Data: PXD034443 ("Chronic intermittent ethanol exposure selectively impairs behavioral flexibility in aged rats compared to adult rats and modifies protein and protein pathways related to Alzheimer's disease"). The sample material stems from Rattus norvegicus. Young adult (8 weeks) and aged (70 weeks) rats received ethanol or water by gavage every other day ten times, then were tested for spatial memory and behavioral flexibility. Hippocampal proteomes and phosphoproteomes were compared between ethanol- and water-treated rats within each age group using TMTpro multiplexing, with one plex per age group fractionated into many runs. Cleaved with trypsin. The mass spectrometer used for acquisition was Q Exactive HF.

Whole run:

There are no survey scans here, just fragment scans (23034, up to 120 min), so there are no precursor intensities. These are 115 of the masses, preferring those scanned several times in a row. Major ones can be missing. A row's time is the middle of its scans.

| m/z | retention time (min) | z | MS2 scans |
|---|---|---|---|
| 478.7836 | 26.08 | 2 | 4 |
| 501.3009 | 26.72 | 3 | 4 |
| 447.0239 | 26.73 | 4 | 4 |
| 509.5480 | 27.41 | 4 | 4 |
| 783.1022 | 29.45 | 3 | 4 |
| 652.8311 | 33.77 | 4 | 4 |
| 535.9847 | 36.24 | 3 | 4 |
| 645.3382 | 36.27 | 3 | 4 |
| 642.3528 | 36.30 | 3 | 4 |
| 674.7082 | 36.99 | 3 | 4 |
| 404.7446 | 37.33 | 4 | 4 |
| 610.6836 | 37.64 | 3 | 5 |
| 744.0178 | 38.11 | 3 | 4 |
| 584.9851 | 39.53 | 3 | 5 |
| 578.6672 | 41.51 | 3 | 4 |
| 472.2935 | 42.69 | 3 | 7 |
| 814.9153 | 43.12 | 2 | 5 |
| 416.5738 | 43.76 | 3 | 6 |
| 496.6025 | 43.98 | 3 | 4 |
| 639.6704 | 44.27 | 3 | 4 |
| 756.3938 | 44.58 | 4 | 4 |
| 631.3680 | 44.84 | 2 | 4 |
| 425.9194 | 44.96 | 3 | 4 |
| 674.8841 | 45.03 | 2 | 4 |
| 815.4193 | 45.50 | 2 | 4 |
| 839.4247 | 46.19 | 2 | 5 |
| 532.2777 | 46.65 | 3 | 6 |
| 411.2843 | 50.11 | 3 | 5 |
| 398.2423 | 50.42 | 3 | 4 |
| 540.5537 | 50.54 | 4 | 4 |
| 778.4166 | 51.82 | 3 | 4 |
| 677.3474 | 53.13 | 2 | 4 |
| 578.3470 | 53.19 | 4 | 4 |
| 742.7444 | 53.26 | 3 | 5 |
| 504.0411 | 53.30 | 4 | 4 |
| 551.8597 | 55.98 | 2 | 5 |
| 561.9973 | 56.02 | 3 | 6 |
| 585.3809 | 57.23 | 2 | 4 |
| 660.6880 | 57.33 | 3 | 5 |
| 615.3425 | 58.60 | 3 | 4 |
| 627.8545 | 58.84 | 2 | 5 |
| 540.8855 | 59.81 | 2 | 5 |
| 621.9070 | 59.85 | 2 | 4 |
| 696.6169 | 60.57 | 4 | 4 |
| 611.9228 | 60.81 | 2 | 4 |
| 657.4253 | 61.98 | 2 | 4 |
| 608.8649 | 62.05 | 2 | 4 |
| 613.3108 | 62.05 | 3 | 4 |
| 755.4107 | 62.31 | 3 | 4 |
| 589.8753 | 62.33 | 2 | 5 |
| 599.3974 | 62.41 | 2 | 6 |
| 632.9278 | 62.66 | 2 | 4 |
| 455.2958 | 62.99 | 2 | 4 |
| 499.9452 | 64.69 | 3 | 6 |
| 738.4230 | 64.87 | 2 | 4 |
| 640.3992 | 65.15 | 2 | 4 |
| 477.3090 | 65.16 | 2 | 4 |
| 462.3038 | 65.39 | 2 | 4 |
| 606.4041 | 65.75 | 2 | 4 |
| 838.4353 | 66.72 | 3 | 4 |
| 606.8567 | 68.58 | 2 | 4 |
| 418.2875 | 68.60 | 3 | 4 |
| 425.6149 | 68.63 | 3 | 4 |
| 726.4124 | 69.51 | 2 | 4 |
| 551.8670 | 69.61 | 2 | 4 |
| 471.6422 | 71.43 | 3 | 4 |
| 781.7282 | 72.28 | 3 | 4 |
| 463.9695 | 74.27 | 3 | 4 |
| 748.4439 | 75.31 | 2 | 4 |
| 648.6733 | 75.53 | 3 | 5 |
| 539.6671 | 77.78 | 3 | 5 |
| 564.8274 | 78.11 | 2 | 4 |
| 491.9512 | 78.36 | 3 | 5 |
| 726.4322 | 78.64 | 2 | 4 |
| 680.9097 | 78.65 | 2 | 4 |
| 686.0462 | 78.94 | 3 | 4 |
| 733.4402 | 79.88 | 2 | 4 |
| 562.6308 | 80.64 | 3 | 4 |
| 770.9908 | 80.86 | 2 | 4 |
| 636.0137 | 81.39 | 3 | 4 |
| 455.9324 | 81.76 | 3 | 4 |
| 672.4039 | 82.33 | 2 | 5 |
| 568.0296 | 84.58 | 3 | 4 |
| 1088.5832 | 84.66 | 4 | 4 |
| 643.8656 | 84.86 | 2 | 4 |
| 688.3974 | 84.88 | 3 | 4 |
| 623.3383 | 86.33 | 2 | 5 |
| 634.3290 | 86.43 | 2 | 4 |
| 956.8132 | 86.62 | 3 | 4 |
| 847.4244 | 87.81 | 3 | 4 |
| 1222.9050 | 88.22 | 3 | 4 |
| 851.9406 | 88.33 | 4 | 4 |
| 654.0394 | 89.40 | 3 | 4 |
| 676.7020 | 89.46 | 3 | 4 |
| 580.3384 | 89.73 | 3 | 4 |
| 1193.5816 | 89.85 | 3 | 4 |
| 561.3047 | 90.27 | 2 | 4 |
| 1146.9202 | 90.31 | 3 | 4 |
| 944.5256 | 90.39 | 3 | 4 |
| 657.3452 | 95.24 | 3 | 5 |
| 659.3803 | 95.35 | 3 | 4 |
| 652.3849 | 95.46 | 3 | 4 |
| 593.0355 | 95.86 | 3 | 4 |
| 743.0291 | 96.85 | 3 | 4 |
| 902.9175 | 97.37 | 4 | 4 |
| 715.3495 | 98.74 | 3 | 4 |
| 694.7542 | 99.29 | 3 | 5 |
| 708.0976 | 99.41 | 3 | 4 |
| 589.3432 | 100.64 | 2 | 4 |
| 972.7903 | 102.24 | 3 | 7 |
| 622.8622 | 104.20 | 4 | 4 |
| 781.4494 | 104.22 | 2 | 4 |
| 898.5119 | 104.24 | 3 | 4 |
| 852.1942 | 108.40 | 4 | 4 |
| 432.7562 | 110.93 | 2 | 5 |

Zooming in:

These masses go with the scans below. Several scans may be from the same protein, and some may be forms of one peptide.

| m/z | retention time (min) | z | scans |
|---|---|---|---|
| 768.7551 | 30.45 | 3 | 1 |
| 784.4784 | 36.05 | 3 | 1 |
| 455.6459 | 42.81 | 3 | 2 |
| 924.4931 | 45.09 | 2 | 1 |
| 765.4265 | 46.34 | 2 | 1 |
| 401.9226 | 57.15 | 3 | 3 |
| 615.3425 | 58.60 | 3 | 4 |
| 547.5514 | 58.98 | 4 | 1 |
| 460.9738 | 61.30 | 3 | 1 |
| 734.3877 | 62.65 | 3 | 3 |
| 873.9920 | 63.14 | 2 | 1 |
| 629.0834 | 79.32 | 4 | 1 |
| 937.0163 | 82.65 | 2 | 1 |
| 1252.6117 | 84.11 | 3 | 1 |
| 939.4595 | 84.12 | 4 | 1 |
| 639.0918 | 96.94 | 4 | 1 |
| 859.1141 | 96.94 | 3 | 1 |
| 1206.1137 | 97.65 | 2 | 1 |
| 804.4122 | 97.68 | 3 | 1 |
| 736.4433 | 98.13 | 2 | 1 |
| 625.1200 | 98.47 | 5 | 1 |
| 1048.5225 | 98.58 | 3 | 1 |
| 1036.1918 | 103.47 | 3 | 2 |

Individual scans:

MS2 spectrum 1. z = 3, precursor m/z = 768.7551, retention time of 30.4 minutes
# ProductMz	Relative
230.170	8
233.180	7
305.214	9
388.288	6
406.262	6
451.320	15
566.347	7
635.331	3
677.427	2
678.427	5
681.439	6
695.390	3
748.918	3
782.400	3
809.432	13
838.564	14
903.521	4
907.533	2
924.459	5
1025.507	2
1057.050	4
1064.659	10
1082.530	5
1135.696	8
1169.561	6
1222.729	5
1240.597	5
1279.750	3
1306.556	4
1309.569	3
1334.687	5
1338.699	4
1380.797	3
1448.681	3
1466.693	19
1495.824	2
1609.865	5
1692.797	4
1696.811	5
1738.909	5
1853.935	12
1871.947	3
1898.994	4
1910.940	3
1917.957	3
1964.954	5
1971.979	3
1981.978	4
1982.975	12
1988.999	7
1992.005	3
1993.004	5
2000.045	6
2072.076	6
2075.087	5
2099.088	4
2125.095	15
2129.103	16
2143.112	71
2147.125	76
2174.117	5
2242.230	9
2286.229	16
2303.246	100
What each peak is: 451.320 = y1 +K[TMTpro], 566.347 = y2 +D, 695.390 = y3 +E, 809.432 = y4 +N, 924.459 = y5 +D, 1025.507 = y6 +T, 1082.530 = y7 +G, 1169.561 = y8 +S, 1240.597 = y9 +A, 1466.693 = y11 +PE, 1898.994 = y12 +K[TMTpro], 406.262 = b1 +[TMTpro]-T, 838.564 = b2 +K[TMTpro], 1064.659 = b4 +PE, 1135.696 = b5 +A, 1222.729 = b6 +S, 1279.750 = b7 +G, 1380.797 = b8 +T, 1495.824 = b9 +D, 1609.865 = b10 +N, 1738.909 = b11 +E, 1853.935 = b12 +D, 1448.681 = y11-18, 305.214 = intact tag
Possible sequences:
  [TMTpro]-TK[TMTpro]PEASGTDNEDK[TMTpro] (confidence 99%)
Source protein: Guanylate cyclase soluble subunit alpha-2 (Gucy1a2, Q9WVI4)

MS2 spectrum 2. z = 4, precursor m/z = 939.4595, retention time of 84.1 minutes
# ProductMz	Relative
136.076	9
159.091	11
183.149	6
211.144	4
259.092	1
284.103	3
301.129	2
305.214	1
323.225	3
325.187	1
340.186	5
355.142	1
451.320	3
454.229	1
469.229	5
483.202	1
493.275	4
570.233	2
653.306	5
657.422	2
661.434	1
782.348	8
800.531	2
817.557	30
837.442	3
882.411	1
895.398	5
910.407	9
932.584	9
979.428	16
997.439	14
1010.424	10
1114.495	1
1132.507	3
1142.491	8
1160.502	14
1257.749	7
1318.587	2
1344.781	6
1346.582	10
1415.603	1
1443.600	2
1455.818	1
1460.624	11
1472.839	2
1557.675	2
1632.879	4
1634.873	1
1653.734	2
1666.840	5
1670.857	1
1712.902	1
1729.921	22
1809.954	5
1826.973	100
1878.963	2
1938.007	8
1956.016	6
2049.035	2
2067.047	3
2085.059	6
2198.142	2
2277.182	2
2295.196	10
What each peak is: 451.320 = y1 +K[TMTpro], 817.557 = y4 +PLR, 932.584 = y5 +D, 1257.749 = y8 +PLD, 1344.781 = y9 +S, 1472.839 = y10 +Q, 1632.879 = y11 +C[Carbamidomethyl], 1729.921 = y12 +P, 1826.973 = y13 +P, 1956.016 = y14 +E, 2085.059 = y15 +E, 2198.142 = y16 +L, 2295.196 = y17 +P, 493.275 = b2 +[TMTpro]-GM, 653.306 = b3 +C[Carbamidomethyl], 782.348 = b4 +E, 910.407 = b5 +Q, 997.439 = b6 +S, 1160.502 = b7 +Y, 1346.582 = b8 +W, 1460.624 = b9 +N, 1557.675 = b10 +P, 800.531 = y4-17, 1455.818 = y10-17, 1712.902 = y12-17, 1809.954 = y13-17, 1938.007 = y14-18, 2067.047 = y15-18, 2277.182 = y17-18, 979.428 = b6-18, 1142.491 = b7-18, 1443.600 = b9-17, 1653.734 = b11-17, 882.411 = a5, 1132.507 = a7, 1318.587 = a8, 183.149 = internal PL-28, 211.144 = internal PL, 259.092 = internal EE, 301.129 = internal WN, 325.187 = internal NPL, 340.186 = internal PLE, 355.142 = internal PPC[Carbamidomethyl], 454.229 = internal NPLE, 469.229 = internal PLEE, 483.202 = internal PPC[Carbamidomethyl]Q, 570.233 = internal PPC[Carbamidomethyl]QS, 136.076 = Y immonium, 159.091 = W immonium, 305.214 = intact tag
Possible sequences:
  [TMTpro]-GMC[Carbamidomethyl]EQSYWNPLEEPPC[Carbamidomethyl]QSPLDDPLRK[TMTpro] (confidence 99%)
Source protein: Tetratricopeptide repeat protein 7B (Ttc7b, A0A8I6A7F1)

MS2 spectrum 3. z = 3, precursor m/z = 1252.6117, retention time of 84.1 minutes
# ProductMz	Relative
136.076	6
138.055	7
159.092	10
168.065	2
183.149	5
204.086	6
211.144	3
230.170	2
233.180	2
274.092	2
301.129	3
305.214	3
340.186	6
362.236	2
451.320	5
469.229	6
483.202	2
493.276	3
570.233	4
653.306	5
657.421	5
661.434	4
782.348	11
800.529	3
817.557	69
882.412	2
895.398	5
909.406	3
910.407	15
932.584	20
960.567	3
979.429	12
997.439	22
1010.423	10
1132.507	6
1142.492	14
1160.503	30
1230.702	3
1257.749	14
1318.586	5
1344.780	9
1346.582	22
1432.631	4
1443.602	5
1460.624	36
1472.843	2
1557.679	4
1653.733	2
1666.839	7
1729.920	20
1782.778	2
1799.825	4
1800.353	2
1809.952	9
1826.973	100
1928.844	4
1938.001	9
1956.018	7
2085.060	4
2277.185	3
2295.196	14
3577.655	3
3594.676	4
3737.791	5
What each peak is: 451.320 = y1 +K[TMTpro], 817.557 = y4 +PLR, 932.584 = y5 +D, 1257.749 = y8 +PLD, 1344.780 = y9 +S, 1472.843 = y10 +Q, 1729.920 = y12 +PC[Carbamidomethyl], 1826.973 = y13 +P, 1956.018 = y14 +E, 2085.060 = y15 +E, 2295.196 = y17 +PL, 362.236 = b1 +[TMTpro]-G, 493.276 = b2 +M, 653.306 = b3 +C[Carbamidomethyl], 782.348 = b4 +E, 910.407 = b5 +Q, 997.439 = b6 +S, 1160.503 = b7 +Y, 1346.582 = b8 +W, 1460.624 = b9 +N, 1557.679 = b10 +P, 1928.844 = b13 +LEE, 800.529 = y4-17, 1809.952 = y13-17, 1938.001 = y14-18, 2277.185 = y17-18, 979.429 = b6-18, 1142.492 = b7-18, 1443.602 = b9-17, 1653.733 = b11-17, 1782.778 = b12-17, 882.412 = a5, 1132.507 = a7, 1318.586 = a8, 1432.631 = a9, 183.149 = internal PL-28, 211.144 = internal PL, 301.129 = internal WN, 340.186 = internal PLE, 469.229 = internal PLEE, 483.202 = internal PPC[Carbamidomethyl]Q, 570.233 = internal PPC[Carbamidomethyl]QS, 136.076 = Y immonium, 159.092 = W immonium, 305.214 = intact tag
Possible sequences:
  [TMTpro]-GMC[Carbamidomethyl]EQSYWNPLEEPPC[Carbamidomethyl]QSPLDDPLRK[TMTpro] with an M+1 precursor (confidence 99%)
Source protein: Tetratricopeptide repeat protein 7B (Ttc7b, A0A8I6A7F1)

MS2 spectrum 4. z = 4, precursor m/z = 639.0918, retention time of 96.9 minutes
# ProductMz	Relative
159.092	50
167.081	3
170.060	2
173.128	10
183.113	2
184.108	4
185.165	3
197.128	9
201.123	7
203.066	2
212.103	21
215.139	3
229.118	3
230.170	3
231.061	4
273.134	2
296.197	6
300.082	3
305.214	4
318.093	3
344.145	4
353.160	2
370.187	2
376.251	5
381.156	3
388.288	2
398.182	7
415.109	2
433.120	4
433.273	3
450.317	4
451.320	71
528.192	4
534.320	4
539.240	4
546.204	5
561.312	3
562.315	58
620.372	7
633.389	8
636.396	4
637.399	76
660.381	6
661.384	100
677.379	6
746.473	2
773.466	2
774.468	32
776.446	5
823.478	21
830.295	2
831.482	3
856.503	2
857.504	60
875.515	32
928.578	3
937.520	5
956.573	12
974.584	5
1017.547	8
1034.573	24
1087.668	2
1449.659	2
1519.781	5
What each peak is: 451.320 = y1 +K[TMTpro], 637.399 = y2 +W, 823.478 = y3 +W, 937.520 = y4 +N, 1034.573 = y5 +P, 376.251 = b1 +[TMTpro]-A, 433.273 = b2 +G, 562.315 = b3 +E, 661.384 = b4 +V, 774.468 = b5 +I, 875.515 = b6 +T, 974.584 = b7 +V, 1087.668 = b8 +L, 1519.781 = b12, 620.372 = y2-17, 1017.547 = y5-17, 1449.659 = y9-17, 857.504 = b6-18, 956.573 = b7-18, 534.320 = a3, 633.389 = a4, 746.473 = a5, 173.128 = internal TV-28, 183.113 = internal TV-18, 184.108 = internal PN-28, 197.128 = internal IT-18, 201.123 = internal TV, 203.066 = internal DS, 212.103 = internal PN, 215.139 = internal IT, 229.118 = internal EV, 231.061 = internal DD, 300.082 = internal DDS-18, 318.093 = internal DDS, 344.145 = internal LDD, 398.182 = internal PNW, 433.120 = internal DDSD, 159.092 = W immonium, 305.214 = intact tag
Possible sequences:
  [TMTpro]-AGEVITVLDDSDPNWWK[TMTpro] (confidence 99%)
Source protein: RCG55706 (Stam, A0A0G2K9W6)

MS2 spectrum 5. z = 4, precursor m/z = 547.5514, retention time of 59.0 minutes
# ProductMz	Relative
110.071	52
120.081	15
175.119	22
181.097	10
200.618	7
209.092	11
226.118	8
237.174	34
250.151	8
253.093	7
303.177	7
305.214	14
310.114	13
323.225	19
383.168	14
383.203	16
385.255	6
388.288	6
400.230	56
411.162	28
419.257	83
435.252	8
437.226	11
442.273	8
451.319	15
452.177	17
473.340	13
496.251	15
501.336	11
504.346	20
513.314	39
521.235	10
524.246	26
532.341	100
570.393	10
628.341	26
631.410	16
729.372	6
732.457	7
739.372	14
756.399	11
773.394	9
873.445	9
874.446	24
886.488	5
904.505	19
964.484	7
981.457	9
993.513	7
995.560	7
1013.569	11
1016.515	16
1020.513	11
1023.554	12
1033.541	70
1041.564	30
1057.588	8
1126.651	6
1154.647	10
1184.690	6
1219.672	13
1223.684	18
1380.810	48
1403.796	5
What each peak is: 175.119 = y1 +R, 303.177 = y2 +Q, 400.230 = y3 +P, 200.618 = y3^2, 513.314 = y4 +L, 628.341 = y5 +D, 756.399 = y6 +Q, 1033.541 = y9 +PT[Dehydrated]P, 419.257 = b1 +[TMTpro]-N, 532.341 = b2 +L, 631.410 = b3 +V, 732.457 = b4 +T, 904.505 = b6 +GD, 1041.564 = b7 +H, 1154.647 = b8 +I, 383.203 = y3-17, 739.372 = y6-17, 1016.515 = y9-17, 886.488 = b6-18, 1023.554 = b7-18, 504.346 = a2, 1013.569 = a7, 1126.651 = a8, 181.097 = internal PT[Dehydrated], 226.118 = internal PQ, 253.093 = internal DH, 310.114 = internal GDH, 411.162 = internal TGDH, 521.235 = internal PT[Dehydrated]PQD, 110.071 = H immonium, 305.214 = intact tag
Possible sequences:
  [TMTpro]-NLVTGDHIPT[Dehydrated]PQDLPQR (confidence 85%)
Source protein: Alpha-endosulfine (Ensa, P60841)

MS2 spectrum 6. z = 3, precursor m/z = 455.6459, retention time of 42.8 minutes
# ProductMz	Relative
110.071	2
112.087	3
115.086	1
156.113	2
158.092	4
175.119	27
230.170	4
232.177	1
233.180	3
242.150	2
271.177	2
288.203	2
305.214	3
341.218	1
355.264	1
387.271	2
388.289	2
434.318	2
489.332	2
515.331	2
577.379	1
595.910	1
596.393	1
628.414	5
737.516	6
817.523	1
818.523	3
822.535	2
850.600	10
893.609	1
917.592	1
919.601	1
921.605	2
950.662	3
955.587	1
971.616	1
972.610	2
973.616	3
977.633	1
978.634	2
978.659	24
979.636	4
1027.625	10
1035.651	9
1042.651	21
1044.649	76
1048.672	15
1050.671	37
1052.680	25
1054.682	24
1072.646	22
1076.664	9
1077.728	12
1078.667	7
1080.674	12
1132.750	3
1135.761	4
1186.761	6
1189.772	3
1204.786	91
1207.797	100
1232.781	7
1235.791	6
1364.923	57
What each peak is: 175.119 = y1 +R, 288.203 = y2 +L, 387.271 = y3 +V, 489.332 = b2 +[TMTpro]-AL, 978.659 = b4 +K[TMTpro]G, 1077.728 = b5 +V, 595.910 = b6^2 +L, 158.092 = y1-17, 271.177 = y2-17, 950.662 = a4, 1364.923 = parent, 112.087 = R-17 immonium, 305.214 = intact tag
Possible sequences:
  [TMTpro]-ALK[TMTpro]GVLR (confidence 50%)
Source protein: Zinc finger RNA-binding protein (Zfr, A0A8L2RAI7), if the peptide is right

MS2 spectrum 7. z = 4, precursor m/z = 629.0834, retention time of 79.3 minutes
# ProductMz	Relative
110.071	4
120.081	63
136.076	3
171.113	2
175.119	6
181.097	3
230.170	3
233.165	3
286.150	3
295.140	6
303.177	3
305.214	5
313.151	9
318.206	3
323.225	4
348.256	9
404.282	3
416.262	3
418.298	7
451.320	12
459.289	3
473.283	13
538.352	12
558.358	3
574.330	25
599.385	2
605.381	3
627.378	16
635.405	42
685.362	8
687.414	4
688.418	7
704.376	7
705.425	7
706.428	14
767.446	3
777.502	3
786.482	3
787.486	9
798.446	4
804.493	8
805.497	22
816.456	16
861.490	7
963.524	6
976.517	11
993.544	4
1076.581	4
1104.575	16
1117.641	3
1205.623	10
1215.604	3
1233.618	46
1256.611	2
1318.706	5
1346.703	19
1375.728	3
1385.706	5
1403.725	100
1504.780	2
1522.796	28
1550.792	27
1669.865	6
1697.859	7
What each peak is: 175.119 = y1 +R, 303.177 = y2 +Q, 416.262 = y3 +L, 473.283 = y4 +G, 574.330 = y5 +T, 816.456 = y7 +LE, 963.524 = y8 +F, 459.289 = b2 +[TMTpro]-PG, 627.378 = b4 +PA, 861.490 = b6 +PH, 976.517 = b7 +D, 1104.575 = b8 +Q, 1233.618 = b9 +E, 1346.703 = b10 +L, 1403.725 = b11 +G, 1550.792 = b12 +F, 1697.859 = b13 +F, 286.150 = y2-17, 685.362 = y6-18, 798.446 = y7-18, 1215.604 = b9-18, 1385.706 = b11-18, 599.385 = a4, 1076.581 = a8, 1205.623 = a9, 1318.706 = a10, 1375.728 = a11, 1522.796 = a12, 1669.865 = a13, 171.113 = internal LG, 110.071 = H immonium, 120.081 = F immonium, 305.214 = intact tag
Possible sequences:
  [TMTpro]-PGPAPHDQELGFFLETGLQR (confidence 99%)
Source protein: Tetratricopeptide repeat protein 7B (Ttc7b, A0A8I6A7F1)

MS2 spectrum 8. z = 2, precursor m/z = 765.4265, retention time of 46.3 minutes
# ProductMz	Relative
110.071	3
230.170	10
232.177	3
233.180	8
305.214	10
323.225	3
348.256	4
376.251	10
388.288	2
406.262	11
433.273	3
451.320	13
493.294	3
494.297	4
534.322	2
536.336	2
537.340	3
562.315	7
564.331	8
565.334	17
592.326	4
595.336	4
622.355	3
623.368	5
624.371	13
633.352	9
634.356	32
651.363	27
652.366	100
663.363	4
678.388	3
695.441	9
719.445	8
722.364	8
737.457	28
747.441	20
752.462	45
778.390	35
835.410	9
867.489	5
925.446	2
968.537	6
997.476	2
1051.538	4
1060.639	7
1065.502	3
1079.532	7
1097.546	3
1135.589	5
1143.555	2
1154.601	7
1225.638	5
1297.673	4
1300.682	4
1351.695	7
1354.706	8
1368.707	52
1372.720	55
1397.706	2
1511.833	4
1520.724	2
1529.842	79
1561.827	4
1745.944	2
What each peak is: 451.320 = y1 +K[TMTpro], 695.441 = y3 +PF, 752.462 = y4 +G, 867.489 = y5 +D, 968.537 = y6 +T, 1154.601 = y8 +GE, 376.251 = b1 +[TMTpro]-A, 433.273 = b2 +G, 562.315 = b3 +E, 663.363 = b4 +T, 778.390 = b5 +D, 835.410 = b6 +G, 1079.532 = b8 +PF, 348.256 = a1, 534.322 = a3, 1051.538 = a8, 1529.842 = parent, 305.214 = intact tag
Possible sequences:
  [TMTpro]-AGETDGPFK[TMTpro] (confidence 99%)
Source protein: Mannose-P-dolichol utilization defect 1 protein (Mpdu1, A6HFS6)

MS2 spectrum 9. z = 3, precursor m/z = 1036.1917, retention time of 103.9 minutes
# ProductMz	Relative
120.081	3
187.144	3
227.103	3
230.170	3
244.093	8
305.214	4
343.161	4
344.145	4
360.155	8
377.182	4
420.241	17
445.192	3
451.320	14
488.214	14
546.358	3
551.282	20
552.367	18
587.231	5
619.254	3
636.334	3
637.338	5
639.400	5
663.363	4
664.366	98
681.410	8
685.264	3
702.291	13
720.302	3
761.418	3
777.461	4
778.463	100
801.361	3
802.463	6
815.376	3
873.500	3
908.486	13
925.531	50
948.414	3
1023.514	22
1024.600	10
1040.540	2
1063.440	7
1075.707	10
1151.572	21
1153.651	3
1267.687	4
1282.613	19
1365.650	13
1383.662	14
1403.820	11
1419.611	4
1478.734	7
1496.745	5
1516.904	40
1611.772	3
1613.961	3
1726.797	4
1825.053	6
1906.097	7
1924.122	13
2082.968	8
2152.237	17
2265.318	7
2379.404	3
What each peak is: 451.320 = y1 +K[TMTpro], 552.367 = y2 +T, 681.410 = y3 +E, 778.463 = y4 +P, 925.531 = y5 +F, 1024.600 = y6 +V, 1153.651 = y7 +E, 1267.687 = y8 +N, 420.241 = b1 +[TMTpro]-N[Deamidated], 551.282 = b2 +M, 664.366 = b3 +I, 761.418 = b4 +P, 908.486 = b5 +F, 1023.514 = b6 +D, 1151.572 = b7 +Q, 1282.613 = b8 +M, 1383.662 = b9 +T, 1496.745 = b10 +I, 1611.772 = b11 +D, 1726.797 = b12 +D, 2082.968 = b15 +LNE, 1365.650 = b9-18, 1478.734 = b10-18, 227.103 = internal PE, 244.093 = internal DQ, 343.161 = internal DLN, 344.145 = internal IDD, 360.155 = internal PFD, 445.192 = internal TIDD, 488.214 = internal PFDQ, 619.254 = internal PFDQM, 720.302 = internal PFDQMT, 120.081 = F immonium, 305.214 = intact tag
Possible sequences:
  [TMTpro]-N[Deamidated]MIPFDQMTIDDLNEVFPETK[TMTpro] (confidence 99%)
Source protein: ATP synthase peripheral stalk subunit d, mitochondrial (Atp5pd, P31399)

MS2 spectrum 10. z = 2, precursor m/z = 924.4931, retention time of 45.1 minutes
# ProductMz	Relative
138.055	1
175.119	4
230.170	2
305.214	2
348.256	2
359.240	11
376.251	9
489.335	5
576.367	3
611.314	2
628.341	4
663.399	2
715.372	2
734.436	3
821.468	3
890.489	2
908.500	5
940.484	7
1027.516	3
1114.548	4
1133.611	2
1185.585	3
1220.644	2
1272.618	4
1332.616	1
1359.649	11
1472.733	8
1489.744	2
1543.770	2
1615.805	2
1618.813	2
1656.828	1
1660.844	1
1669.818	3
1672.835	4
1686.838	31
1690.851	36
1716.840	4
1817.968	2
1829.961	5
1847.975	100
What each peak is: 175.119 = y1 +R, 359.240 = y3 +AL, 628.341 = y6 +PGD, 715.372 = y7 +S, 940.484 = y9 +PQ, 1027.516 = y10 +S, 1114.548 = y11 +S, 1185.585 = y12 +A, 1272.618 = y13 +S, 1359.649 = y14 +S, 1472.733 = y15 +I, 376.251 = b1 +[TMTpro]-A, 489.335 = b2 +I, 576.367 = b3 +S, 663.399 = b4 +S, 734.436 = b5 +A, 821.468 = b6 +S, 908.500 = b7 +S, 1133.611 = b9 +PQ, 1220.644 = b10 +S, 1489.744 = b13 +PGD, 611.314 = y6-17, 890.489 = b7-18, 1656.828 = b15-17, 348.256 = a1, 1847.975 = parent, 305.214 = intact tag
Possible sequences:
  [TMTpro]-AISSASSPQSPGDALR (confidence 99%)
Source protein: Zinc finger RNA-binding protein (Zfr, A0A8L2RAI7)

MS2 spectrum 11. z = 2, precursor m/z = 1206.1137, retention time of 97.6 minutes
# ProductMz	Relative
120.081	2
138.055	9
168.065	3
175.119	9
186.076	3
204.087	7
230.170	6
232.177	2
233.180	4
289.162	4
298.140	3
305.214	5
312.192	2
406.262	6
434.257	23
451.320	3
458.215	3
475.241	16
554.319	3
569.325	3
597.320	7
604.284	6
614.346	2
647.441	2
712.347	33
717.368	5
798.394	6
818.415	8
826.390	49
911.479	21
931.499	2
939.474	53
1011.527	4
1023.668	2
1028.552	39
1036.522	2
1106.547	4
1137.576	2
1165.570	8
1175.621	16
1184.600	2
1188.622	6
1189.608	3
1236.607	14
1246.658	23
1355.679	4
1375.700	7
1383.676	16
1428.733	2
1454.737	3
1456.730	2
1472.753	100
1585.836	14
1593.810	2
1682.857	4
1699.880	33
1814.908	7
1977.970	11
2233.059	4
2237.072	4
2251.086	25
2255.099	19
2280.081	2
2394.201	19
What each peak is: 175.119 = y1 +R, 289.162 = y3 +GG, 475.241 = y4 +W, 604.284 = y5 +E, 717.368 = y6 +L, 818.415 = y7 +T, 931.499 = y8 +I, 1028.552 = y9 +P, 1175.621 = y10 +F, 1246.658 = y11 +A, 1375.700 = y12 +E, 1472.753 = y13 +P, 1585.836 = y14 +L, 1699.880 = y15 +N, 1814.908 = y16 +D, 1977.970 = y17 +Y, 434.257 = b1 +[TMTpro]-E, 597.320 = b2 +Y, 712.347 = b3 +D, 826.390 = b4 +N, 939.474 = b5 +L, 1036.522 = b6 +P, 1165.570 = b7 +E, 1236.607 = b8 +A, 1383.676 = b9 +F, 1593.810 = b11 +PI, 458.215 = y4-17, 1011.527 = y9-17, 1454.737 = y13-18, 1682.857 = y15-17, 406.262 = a1, 569.325 = a2, 798.394 = a4, 911.479 = a5, 1137.576 = a7, 1355.679 = a9, 298.140 = internal PEA, 312.192 = internal PIT, 554.319 = internal PITLE, 120.081 = F immonium, 305.214 = intact tag
Possible sequences:
  [TMTpro]-EYDNLPEAFPITLEWGGR (confidence 99%)
Source protein: Deubiquitinating protein VCPIP1 (Vcpip1, Q8CF97)

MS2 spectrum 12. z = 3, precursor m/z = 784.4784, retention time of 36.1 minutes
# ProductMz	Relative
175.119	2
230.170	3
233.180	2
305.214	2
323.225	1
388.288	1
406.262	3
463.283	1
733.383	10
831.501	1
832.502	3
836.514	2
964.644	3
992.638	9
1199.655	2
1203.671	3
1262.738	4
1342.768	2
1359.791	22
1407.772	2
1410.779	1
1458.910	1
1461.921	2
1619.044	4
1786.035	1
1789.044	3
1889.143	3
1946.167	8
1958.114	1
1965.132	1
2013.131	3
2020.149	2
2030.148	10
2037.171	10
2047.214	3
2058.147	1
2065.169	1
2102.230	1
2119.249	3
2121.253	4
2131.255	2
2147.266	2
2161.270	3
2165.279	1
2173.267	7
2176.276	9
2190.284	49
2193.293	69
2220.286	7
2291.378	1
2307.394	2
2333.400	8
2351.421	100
What each peak is: 175.119 = y1 +R, 733.383 = y7, 1262.738 = y9 +PK[TMTpro], 1359.791 = y10 +P, 1889.143 = y12 +PK[TMTpro], 1946.167 = y13 +G, 406.262 = b1 +[TMTpro]-T, 463.283 = b2 +G, 992.638 = b4 +PK[TMTpro], 1619.044 = b7 +PPK[TMTpro], 1342.768 = y10-17, 964.644 = a4, 2351.421 = parent, 305.214 = intact tag
Possible sequences:
  [TMTpro]-TGPK[TMTpro]PPK[TMTpro]PSLSSSR (confidence 90%)
Source protein: Guanylate cyclase soluble subunit alpha-2 (Gucy1a2, Q9WVI4)

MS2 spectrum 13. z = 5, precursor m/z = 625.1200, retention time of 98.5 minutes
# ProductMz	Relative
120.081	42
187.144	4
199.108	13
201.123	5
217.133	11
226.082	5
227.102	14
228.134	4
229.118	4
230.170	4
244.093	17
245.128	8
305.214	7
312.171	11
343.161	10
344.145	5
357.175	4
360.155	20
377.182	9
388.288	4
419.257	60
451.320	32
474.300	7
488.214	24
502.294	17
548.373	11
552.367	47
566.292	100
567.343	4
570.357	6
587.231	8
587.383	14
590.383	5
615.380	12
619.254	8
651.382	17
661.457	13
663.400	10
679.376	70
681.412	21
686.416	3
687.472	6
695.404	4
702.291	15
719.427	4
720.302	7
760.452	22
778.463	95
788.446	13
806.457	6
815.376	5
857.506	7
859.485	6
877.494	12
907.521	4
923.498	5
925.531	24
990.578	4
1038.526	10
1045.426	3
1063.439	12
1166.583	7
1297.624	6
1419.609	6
Against scan 9, this peptide measures about 15.01 Da heavier. The peaks in common include that scan's y1, y2, y3, y4 and y5. Moved by the same mass: that scan's b2 to 566.292, b3 to 679.376, b5 to 923.498, b6 to 1038.526, b7 to 1166.583.
What each peak is: 451.320 = y1 +K[TMTpro], 552.367 = y2 +T, 681.412 = y3 +E, 778.463 = y4 +P, 925.531 = y5 +F, 419.257 = b1 +[TMTpro]-N, 566.292 = b2 +M[Oxidation], 679.376 = b3 +I, 923.498 = b5 +PF, 1038.526 = b6 +D, 1166.583 = b7 +Q, 1297.624 = b8 +M, 663.400 = y3-18, 760.452 = y4-18, 907.521 = y5-18, 502.294 = b2-64, 615.380 = b3-64, 651.382 = a3, 199.108 = internal PE-28, 201.123 = internal ID-28, 217.133 = internal PF-28, 227.102 = internal PE, 228.134 = internal LN, 229.118 = internal ID, 244.093 = internal DQ, 245.128 = internal PF, 343.161 = internal DLN, 344.145 = internal IDD, 357.175 = internal LNE, 360.155 = internal PFD, 488.214 = internal PFDQ, 619.254 = internal PFDQM, 720.302 = internal PFDQMT, 120.081 = F immonium, 305.214 = intact tag
Possible sequences:
  [TMTpro]-NM[Oxidation]IPFDQMTIDDLNEVFPETK[TMTpro] (confidence 99%)
Source protein: ATP synthase peripheral stalk subunit d, mitochondrial (Atp5pd, P31399)

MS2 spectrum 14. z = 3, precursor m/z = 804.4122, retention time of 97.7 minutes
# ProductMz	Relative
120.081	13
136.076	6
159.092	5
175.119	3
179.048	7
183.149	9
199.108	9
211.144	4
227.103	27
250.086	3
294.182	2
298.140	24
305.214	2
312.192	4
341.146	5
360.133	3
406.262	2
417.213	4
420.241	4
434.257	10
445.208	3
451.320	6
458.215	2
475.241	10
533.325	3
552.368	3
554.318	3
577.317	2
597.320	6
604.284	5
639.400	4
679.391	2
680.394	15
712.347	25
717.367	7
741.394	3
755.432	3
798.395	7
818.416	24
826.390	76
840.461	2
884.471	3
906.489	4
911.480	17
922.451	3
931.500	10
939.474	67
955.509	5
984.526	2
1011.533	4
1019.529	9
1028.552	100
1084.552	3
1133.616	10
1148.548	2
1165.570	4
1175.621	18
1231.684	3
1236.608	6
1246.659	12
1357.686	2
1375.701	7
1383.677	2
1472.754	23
The same neutral mass as scan 11, at another charge and at about the same time. Recurring here: that scan's y6, y7, y8, y9, y10, y11, y12 and y13.
What each peak is: 175.119 = y1 +R, 475.241 = y4 +WGG, 604.284 = y5 +E, 717.367 = y6 +L, 818.416 = y7 +T, 931.500 = y8 +I, 1028.552 = y9 +P, 1175.621 = y10 +F, 1246.659 = y11 +A, 1375.701 = y12 +E, 1472.754 = y13 +P, 434.257 = b1 +[TMTpro]-E, 597.320 = b2 +Y, 712.347 = b3 +D, 826.390 = b4 +N, 939.474 = b5 +L, 1165.570 = b7 +PE, 1236.608 = b8 +A, 1383.677 = b9 +F, 458.215 = y4-17, 1011.533 = y9-17, 1357.686 = y12-18, 922.451 = b5-17, 1148.548 = b7-17, 406.262 = a1, 798.395 = a4, 911.480 = a5, 183.149 = internal LP-28, 199.108 = internal PE-28, 211.144 = internal LP, 227.103 = internal PE, 294.182 = internal PIT-18, 298.140 = internal PEA, 312.192 = internal PIT, 445.208 = internal PEAF, 554.318 = internal PITLE, 120.081 = F immonium, 136.076 = Y immonium, 159.092 = W immonium, 305.214 = intact tag
Possible sequences:
  [TMTpro]-EYDNLPEAFPITLEWGGR (confidence 99%)
Source protein: Deubiquitinating protein VCPIP1 (Vcpip1, Q8CF97)

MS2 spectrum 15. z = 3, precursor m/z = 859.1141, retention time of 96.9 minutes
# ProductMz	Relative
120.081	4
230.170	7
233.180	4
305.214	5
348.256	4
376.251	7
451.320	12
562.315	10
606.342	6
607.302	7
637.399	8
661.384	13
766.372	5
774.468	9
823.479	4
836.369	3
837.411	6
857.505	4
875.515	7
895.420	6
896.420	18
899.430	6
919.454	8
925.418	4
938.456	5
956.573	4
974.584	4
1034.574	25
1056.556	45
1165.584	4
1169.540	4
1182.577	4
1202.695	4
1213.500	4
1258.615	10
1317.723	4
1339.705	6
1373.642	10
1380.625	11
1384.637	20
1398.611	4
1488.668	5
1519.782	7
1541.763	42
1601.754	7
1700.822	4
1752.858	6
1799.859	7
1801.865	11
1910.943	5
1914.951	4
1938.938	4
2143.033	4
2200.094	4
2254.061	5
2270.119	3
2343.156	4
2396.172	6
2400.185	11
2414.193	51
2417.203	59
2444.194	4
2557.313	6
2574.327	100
Against scan 4, this peptide measures about 21.98 Da heavier. The peaks in common include that scan's b4, b5, b6, b7, y1, y2, y3 and y5. Moved by the same mass: scan 4's b12 to 1541.763.
What each peak is: 451.320 = y1 +K[TMTpro], 637.399 = y2 +W, 823.479 = y3 +W, 1034.574 = y5 +PN, 1258.615 = y7 +SD[Cation:Na], 1373.642 = y8 +D, 1488.668 = y9 +D, 1601.754 = y10 +L, 1700.822 = y11 +V, 1801.865 = y12 +T, 1914.951 = y13 +I, 2200.094 = y16 +GEV, 376.251 = b1 +[TMTpro]-A, 562.315 = b3 +GE, 661.384 = b4 +V, 774.468 = b5 +I, 875.515 = b6 +T, 974.584 = b7 +V, 1202.695 = b9 +LD, 1317.723 = b10 +D, 1541.763 = b12 +SD[Cation:Na], 1752.858 = b14 +PN, 1938.938 = b15 +W, 857.505 = b6-18, 956.573 = b7-18, 348.256 = a1, 1910.943 = a15, 305.214 = intact tag
Possible sequences:
  [TMTpro]-AGEVITVLDDSDPNWWK[TMTpro] + a sodium ion in place of a proton (+21.982 Da) (site open) (confidence 90%)
Source protein: RCG55706 (Stam, A0A0G2K9W6)

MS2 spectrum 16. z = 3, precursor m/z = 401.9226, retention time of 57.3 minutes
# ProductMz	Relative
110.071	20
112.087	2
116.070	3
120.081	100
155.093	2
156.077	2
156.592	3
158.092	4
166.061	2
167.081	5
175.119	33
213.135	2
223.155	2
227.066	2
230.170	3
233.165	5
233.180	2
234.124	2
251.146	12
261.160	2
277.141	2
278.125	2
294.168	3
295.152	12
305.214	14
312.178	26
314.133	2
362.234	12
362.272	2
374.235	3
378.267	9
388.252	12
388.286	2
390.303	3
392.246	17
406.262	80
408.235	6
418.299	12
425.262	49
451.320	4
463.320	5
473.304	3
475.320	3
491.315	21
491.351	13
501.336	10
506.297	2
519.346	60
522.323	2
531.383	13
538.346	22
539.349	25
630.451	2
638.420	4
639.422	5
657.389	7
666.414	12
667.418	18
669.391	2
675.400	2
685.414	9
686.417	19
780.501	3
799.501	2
What each peak is: 175.119 = y1 +R, 312.178 = y2 +H, 156.592 = y2^2, 425.262 = y3 +L, 213.135 = y3^2, 538.346 = y4 +L, 685.414 = y5 +F, 406.262 = b1 +[TMTpro]-T, 519.346 = b2 +I, 666.414 = b3 +F, 158.092 = y1-17, 294.168 = y2-18, 295.152 = y2-17, 408.235 = y3-17, 501.336 = b2-18, 378.267 = a1, 491.351 = a2, 638.420 = a3, 233.165 = internal IF-28, 261.160 = internal IF, 110.071 = H immonium, 112.087 = R-17 immonium, 120.081 = F immonium, 305.214 = intact tag
Possible sequences:
  [TMTpro]-TIFLLHR (confidence 99%)
Source protein: Translin-associated protein X (Tsnax, Q9JHB5)

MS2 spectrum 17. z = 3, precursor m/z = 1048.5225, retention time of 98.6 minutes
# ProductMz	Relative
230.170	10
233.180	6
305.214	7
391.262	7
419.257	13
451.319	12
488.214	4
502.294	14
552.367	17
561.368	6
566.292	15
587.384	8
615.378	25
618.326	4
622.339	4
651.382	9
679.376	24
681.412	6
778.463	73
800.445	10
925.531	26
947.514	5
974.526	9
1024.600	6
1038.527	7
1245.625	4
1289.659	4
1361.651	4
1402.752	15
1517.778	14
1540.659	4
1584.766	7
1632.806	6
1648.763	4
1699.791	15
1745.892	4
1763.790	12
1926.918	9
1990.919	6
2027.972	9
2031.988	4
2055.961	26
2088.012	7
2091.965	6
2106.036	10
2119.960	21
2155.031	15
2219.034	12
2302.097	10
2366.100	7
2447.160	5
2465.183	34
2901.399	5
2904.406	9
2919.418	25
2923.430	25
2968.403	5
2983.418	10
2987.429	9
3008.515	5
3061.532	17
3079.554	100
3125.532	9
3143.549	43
Compared with scan 13, the neutral mass is about 21.98 Da heavier. Shared peaks include that scan's b2, b3, b6, y1, y2, y3, y4 and y5.
What each peak is: 451.319 = y1 +K[TMTpro], 552.367 = y2 +T, 681.412 = y3 +E, 778.463 = y4 +P, 925.531 = y5 +F, 1024.600 = y6 +V, 1632.806 = y11, 1745.892 = y12 +I, 2106.036 = y15 +QMT, 2465.183 = y18 +PFD, 419.257 = b1 +[TMTpro]-N, 566.292 = b2 +M[Oxidation], 679.376 = b3 +I, 1038.527 = b6 +PFD, 1648.763 = b11, 1763.790 = b12 +D, 1990.919 = b14 +LN, 2119.960 = b15 +E, 2219.034 = b16 +V, 2366.100 = b17 +F, 2088.012 = y15-18, 2447.160 = y18-18, 502.294 = b2-64, 615.378 = b3-64, 974.526 = b6-64, 1584.766 = b11-64, 1699.791 = b12-64, 1926.918 = b14-64, 2055.961 = b15-64, 2155.031 = b16-64, 2302.097 = b17-64, 391.262 = a1, 651.382 = a3, 2091.965 = a15, 3143.549 = parent, 488.214 = internal PFDQ, 305.214 = intact tag
Possible sequences:
  [TMTpro]-NM[Oxidation]IPFDQMTIDDLNEVFPETK[TMTpro] plus a sodium ion in place of a proton (+21.982 Da), site not determined (confidence 90%)
Source protein: ATP synthase peripheral stalk subunit d, mitochondrial (Atp5pd, P31399)

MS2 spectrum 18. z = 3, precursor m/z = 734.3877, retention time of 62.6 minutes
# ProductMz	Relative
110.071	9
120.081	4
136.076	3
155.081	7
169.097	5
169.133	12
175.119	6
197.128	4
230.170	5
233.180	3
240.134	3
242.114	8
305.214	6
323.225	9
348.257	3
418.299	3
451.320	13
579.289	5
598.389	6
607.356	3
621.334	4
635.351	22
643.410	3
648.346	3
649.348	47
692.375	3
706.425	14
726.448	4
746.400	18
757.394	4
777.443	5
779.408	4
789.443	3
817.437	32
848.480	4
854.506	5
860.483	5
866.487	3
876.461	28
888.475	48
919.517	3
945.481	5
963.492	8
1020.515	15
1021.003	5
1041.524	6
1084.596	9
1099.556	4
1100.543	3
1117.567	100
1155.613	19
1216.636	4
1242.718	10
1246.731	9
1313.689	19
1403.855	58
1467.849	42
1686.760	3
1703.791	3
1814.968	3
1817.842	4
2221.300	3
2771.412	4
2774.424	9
What each peak is: 175.119 = y1 +R, 579.289 = y5, 692.375 = y6 +I, 779.408 = y7 +S, 876.461 = y8 +P, 963.492 = y9 +S, 1020.515 = y10 +G, 1117.567 = y11 +P, 1216.636 = y12 +V, 1313.689 = y13 +P, 649.348 = b4, 746.400 = b5 +P, 817.437 = b6 +A, 888.475 = b7 +A, 1084.596 = b9 +PV, 945.481 = y9-18, 1099.556 = y11-18, 1100.543 = y11-17, 648.346 = y13-18^2, 789.443 = a6, 860.483 = a7, 155.081 = internal PG, 169.097 = internal AP, 169.133 = internal PV-28, 197.128 = internal PV, 240.134 = internal APA, 242.114 = internal PGS, 305.214 = intact tag
Possible sequences:
  [TMTpro]-TGDAPAAPVPGSPSITMATR (confidence 99%)
Source protein: Serine/threonine-protein phosphatase 4 regulatory subunit 1 (Ppp4r1, Q8VI02)

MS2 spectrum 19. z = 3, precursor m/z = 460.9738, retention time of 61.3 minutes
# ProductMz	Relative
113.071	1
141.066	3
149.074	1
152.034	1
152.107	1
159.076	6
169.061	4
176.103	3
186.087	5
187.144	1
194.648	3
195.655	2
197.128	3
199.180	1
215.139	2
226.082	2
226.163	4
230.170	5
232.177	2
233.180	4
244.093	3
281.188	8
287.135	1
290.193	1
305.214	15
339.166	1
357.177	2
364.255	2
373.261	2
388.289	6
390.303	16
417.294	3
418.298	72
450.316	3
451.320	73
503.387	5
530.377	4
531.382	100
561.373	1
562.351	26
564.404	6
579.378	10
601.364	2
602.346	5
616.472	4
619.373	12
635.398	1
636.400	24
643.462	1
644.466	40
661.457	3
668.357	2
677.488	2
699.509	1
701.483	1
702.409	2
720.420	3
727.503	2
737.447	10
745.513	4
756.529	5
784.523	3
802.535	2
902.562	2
What each peak is: 451.320 = y1 +K[TMTpro], 226.163 = y1^2, 579.378 = y2 +Q, 290.193 = y2^2, 636.400 = y3 +G, 737.447 = y4 +T, 418.298 = b1 +[TMTpro]-I, 531.382 = b2 +I, 644.466 = b3 +L, 745.513 = b4 +T, 802.535 = b5 +G, 562.351 = y2-17, 619.373 = y3-17, 720.420 = y4-17, 727.503 = b4-18, 784.523 = b5-18, 390.303 = a1, 503.387 = a2, 616.472 = a3, 141.066 = internal TG-18, 159.076 = internal TG, 186.087 = internal GQ, 187.144 = internal LT-28, 197.128 = internal LT-18, 215.139 = internal LT, 287.135 = internal TGQ, 305.214 = intact tag
Possible sequences:
  [TMTpro]-IILTGQK[TMTpro] (confidence 95%)
  [TMTpro]-ILLTGQK[TMTpro] (confidence 5%)
These differ only by I and L, which have the same mass.
Source protein: Deubiquitinating protein VCPIP1 (Vcpip1, Q8CF97)

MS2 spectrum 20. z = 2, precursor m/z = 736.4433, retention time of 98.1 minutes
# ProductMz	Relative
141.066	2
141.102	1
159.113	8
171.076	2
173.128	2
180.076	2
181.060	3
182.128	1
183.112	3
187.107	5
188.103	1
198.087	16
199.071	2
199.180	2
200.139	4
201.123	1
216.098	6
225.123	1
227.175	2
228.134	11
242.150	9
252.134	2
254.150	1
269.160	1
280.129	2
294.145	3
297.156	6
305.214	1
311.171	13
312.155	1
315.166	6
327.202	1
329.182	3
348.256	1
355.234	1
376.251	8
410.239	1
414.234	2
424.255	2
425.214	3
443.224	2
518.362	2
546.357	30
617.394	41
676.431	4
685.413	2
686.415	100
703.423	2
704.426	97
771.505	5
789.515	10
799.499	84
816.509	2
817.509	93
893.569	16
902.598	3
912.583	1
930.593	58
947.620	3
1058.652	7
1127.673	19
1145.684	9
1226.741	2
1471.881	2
What each peak is: none made
Possible sequences: no peptide assigned

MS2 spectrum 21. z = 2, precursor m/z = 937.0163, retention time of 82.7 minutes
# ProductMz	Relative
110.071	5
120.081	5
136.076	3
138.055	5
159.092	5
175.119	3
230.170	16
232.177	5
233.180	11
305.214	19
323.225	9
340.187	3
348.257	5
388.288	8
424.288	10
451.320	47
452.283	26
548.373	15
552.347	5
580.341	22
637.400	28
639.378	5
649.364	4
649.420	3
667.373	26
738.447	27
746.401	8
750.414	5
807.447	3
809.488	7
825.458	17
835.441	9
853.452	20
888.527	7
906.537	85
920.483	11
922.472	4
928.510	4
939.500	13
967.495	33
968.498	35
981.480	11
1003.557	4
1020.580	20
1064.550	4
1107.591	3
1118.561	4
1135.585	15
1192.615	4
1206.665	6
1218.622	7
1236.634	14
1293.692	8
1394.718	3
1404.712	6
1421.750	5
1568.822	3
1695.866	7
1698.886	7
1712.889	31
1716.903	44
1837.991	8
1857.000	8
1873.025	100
What each peak is: 451.320 = y1 +K[TMTpro], 637.400 = y2 +W, 738.447 = y3 +T, 809.488 = y4 +A, 906.537 = y5 +P, 1020.580 = y6 +N, 1206.665 = y7 +W, 1293.692 = y8 +S, 1421.750 = y9 +Q, 452.283 = b1 +[TMTpro]-F, 580.341 = b2 +Q, 667.373 = b3 +S, 853.452 = b4 +W, 967.495 = b5 +N, 1064.550 = b6 +P, 1135.585 = b7 +A, 1236.634 = b8 +T, 888.527 = y5-18, 1003.557 = y6-17, 649.364 = b3-18, 835.441 = b4-18, 1118.561 = b7-17, 1218.622 = b8-18, 1404.712 = b9-18, 424.288 = a1, 552.347 = a2, 639.378 = a3, 825.458 = a4, 939.500 = a5, 1107.591 = a7, 928.510 = parent-17^2, 1873.025 = parent, 120.081 = F immonium, 159.092 = W immonium, 305.214 = intact tag, 968.498 = b5 13C
Possible sequences:
  [TMTpro]-FQSWNPATWK[TMTpro] (confidence 99%)
Source protein: Isoform 3 of Dynamin-1-like protein (Dnm1l, O35303-3)

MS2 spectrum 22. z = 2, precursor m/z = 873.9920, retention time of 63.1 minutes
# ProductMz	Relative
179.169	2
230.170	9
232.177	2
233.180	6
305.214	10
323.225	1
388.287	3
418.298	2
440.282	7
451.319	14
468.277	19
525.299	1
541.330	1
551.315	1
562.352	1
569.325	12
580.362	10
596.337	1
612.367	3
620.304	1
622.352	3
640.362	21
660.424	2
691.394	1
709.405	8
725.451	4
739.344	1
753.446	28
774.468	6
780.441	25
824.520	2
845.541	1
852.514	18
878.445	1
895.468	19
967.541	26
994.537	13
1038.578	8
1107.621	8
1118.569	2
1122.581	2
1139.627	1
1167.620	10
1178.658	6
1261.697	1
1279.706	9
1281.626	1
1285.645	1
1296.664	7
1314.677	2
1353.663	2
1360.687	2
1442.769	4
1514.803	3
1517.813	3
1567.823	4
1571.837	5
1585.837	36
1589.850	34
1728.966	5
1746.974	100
What each peak is: 451.319 = y1 +K[TMTpro], 580.362 = y2 +E, 709.405 = y3 +E, 780.441 = y4 +A, 895.468 = y5 +D, 994.537 = y6 +V, 1107.621 = y7 +L, 1178.658 = y8 +A, 1279.706 = y9 +T, 468.277 = b1 +[TMTpro]-Y, 569.325 = b2 +T, 640.362 = b3 +A, 753.446 = b4 +L, 852.514 = b5 +V, 967.541 = b6 +D, 1038.578 = b7 +A, 1167.620 = b8 +E, 1296.664 = b9 +E, 562.352 = y2-18, 691.394 = y3-18, 878.445 = y5-17, 1261.697 = y9-18, 551.315 = b2-18, 622.352 = b3-18, 440.282 = a1, 541.330 = a2, 612.367 = a3, 725.451 = a4, 824.520 = a5, 1139.627 = a8, 1746.974 = parent, 305.214 = intact tag
Possible sequences:
  [TMTpro]-YTALVDAEEK[TMTpro] (confidence 99%)
Source protein: ATP synthase peripheral stalk subunit d, mitochondrial (Atp5pd, P31399)

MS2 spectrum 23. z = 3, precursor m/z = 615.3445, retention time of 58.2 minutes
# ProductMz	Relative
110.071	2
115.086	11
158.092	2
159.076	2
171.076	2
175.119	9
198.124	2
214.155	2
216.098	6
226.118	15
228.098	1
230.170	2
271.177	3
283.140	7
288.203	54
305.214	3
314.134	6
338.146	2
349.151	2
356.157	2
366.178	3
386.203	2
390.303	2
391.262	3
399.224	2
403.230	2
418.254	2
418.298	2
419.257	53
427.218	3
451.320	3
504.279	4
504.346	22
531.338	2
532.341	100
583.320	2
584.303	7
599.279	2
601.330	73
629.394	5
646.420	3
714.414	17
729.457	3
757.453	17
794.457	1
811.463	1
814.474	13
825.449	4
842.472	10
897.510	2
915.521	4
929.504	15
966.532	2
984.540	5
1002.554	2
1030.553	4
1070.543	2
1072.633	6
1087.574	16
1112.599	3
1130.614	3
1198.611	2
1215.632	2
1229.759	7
What each peak is: 175.119 = y1 +R, 288.203 = y2 +L, 403.230 = y3 +D, 504.279 = y4 +T, 601.330 = y5 +P, 714.414 = y6 +I, 842.472 = y7 +Q, 929.504 = y8 +S, 1030.553 = y9 +T, 1087.574 = y10 +G, 1215.632 = y11 +Q, 419.257 = b1 +[TMTpro]-N, 532.341 = b2 +I, 629.394 = b3 +P, 757.453 = b4 +Q, 814.474 = b5 +G, 915.521 = b6 +T, 1002.554 = b7 +S, 1130.614 = b8 +Q, 158.092 = y1-17, 271.177 = y2-17, 386.203 = y3-17, 583.320 = y5-18, 584.303 = y5-17, 825.449 = y7-17, 1070.543 = y10-17, 1198.611 = y11-17, 897.510 = b6-18, 984.540 = b7-18, 1112.599 = b8-18, 391.262 = a1, 504.346 = a2, 729.457 = a4, 159.076 = internal GT, 198.124 = internal PQ-28, 216.098 = internal SQ, 226.118 = internal PQ, 283.140 = internal PQG, 314.134 = internal PTD, 427.218 = internal IPTD, 599.279 = internal PQGTSQ, 305.214 = intact tag
Possible sequences:
  [TMTpro]-NIPQGTSQIPTDLR (confidence 99%)
Source protein: Guanylate cyclase soluble subunit alpha-2 (Gucy1a2, Q9WVI4)

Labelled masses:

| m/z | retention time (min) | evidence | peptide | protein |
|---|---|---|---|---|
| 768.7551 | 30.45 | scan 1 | [TMTpro]-TK[TMTpro]PEASGTDNEDK[TMTpro] | Gucy1a2 |
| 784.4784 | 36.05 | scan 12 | [TMTpro]-TGPK[TMTpro]PPK[TMTpro]PSLSSSR | Gucy1a2 |
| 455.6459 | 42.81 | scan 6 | [TMTpro]-ALK[TMTpro]GVLR (uncertain) | Zfr, if the peptide is right |
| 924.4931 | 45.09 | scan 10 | [TMTpro]-AISSASSPQSPGDALR | Zfr |
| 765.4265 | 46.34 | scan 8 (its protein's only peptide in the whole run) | [TMTpro]-AGETDGPFK[TMTpro] | Mpdu1 (rests on one peptide) |
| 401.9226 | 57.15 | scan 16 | [TMTpro]-TIFLLHR | Tsnax |
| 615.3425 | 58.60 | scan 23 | [TMTpro]-NIPQGTSQIPTDLR | Gucy1a2 |
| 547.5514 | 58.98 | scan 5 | [TMTpro]-NLVTGDHIPT[Dehydrated]PQDLPQR | Ensa |
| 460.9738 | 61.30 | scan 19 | [TMTpro]-IILTGQK[TMTpro] | Vcpip1 |
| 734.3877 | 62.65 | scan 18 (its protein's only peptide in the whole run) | [TMTpro]-TGDAPAAPVPGSPSITMATR | Ppp4r1 (rests on one peptide) |
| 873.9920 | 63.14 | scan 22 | [TMTpro]-YTALVDAEEK[TMTpro] | Atp5pd |
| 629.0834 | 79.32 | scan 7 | [TMTpro]-PGPAPHDQELGFFLETGLQR | Ttc7b |
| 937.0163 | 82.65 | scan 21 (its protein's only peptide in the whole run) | [TMTpro]-FQSWNPATWK[TMTpro] | Dnm1l (rests on one peptide) |
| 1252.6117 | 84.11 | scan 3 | [TMTpro]-GMC[Carbamidomethyl]EQSYWNPLEEPPC[Carbamidomethyl]QSPLDDPLRK[TMTpro] with an M+1 precursor | Ttc7b |
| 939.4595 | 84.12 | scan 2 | [TMTpro]-GMC[Carbamidomethyl]EQSYWNPLEEPPC[Carbamidomethyl]QSPLDDPLRK[TMTpro] | Ttc7b |
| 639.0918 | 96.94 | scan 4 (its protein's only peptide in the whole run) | [TMTpro]-AGEVITVLDDSDPNWWK[TMTpro] | Stam (rests on one peptide) |
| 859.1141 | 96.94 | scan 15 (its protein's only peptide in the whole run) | [TMTpro]-AGEVITVLDDSDPNWWK[TMTpro] with a sodium ion in place of a proton (+21.982 Da); the site is not settled | Stam (rests on one peptide) |
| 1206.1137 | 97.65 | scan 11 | [TMTpro]-EYDNLPEAFPITLEWGGR | Vcpip1 |
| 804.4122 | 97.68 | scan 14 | [TMTpro]-EYDNLPEAFPITLEWGGR | Vcpip1 |
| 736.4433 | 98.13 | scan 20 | unassigned | - |
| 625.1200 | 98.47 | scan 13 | [TMTpro]-NM[Oxidation]IPFDQMTIDDLNEVFPETK[TMTpro] | Atp5pd |
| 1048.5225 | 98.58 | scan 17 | [TMTpro]-NM[Oxidation]IPFDQMTIDDLNEVFPETK[TMTpro] + a sodium ion in place of a proton (+21.982 Da) (site open) | Atp5pd |
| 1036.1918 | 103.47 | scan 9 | [TMTpro]-N[Deamidated]MIPFDQMTIDDLNEVFPETK[TMTpro] | Atp5pd |

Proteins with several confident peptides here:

- Scans 1, 12 and 23: 3 peptides of Guanylate cyclase soluble subunit alpha-2 (Gucy1a2, Q9WVI4). These scans cover residues 302-315, 388-400 and 699-712 of its 730 residues.
- Scans 2, 3 and 7: 2 peptides of Tetratricopeptide repeat protein 7B (Ttc7b, A0A8I6A7F1). These scans cover residues 205-224 and 272-297 of its 914 residues.
- Scans 9, 13, 17 and 22: 2 peptides of ATP synthase peripheral stalk subunit d, mitochondrial (Atp5pd, P31399). These scans cover residues 86-95 and 124-144 of its 161 residues.
- Scans 11, 14 and 19: 2 peptides of Deubiquitinating protein VCPIP1 (Vcpip1, Q8CF97). These scans cover residues 583-600 and 691-697 of its 1221 residues.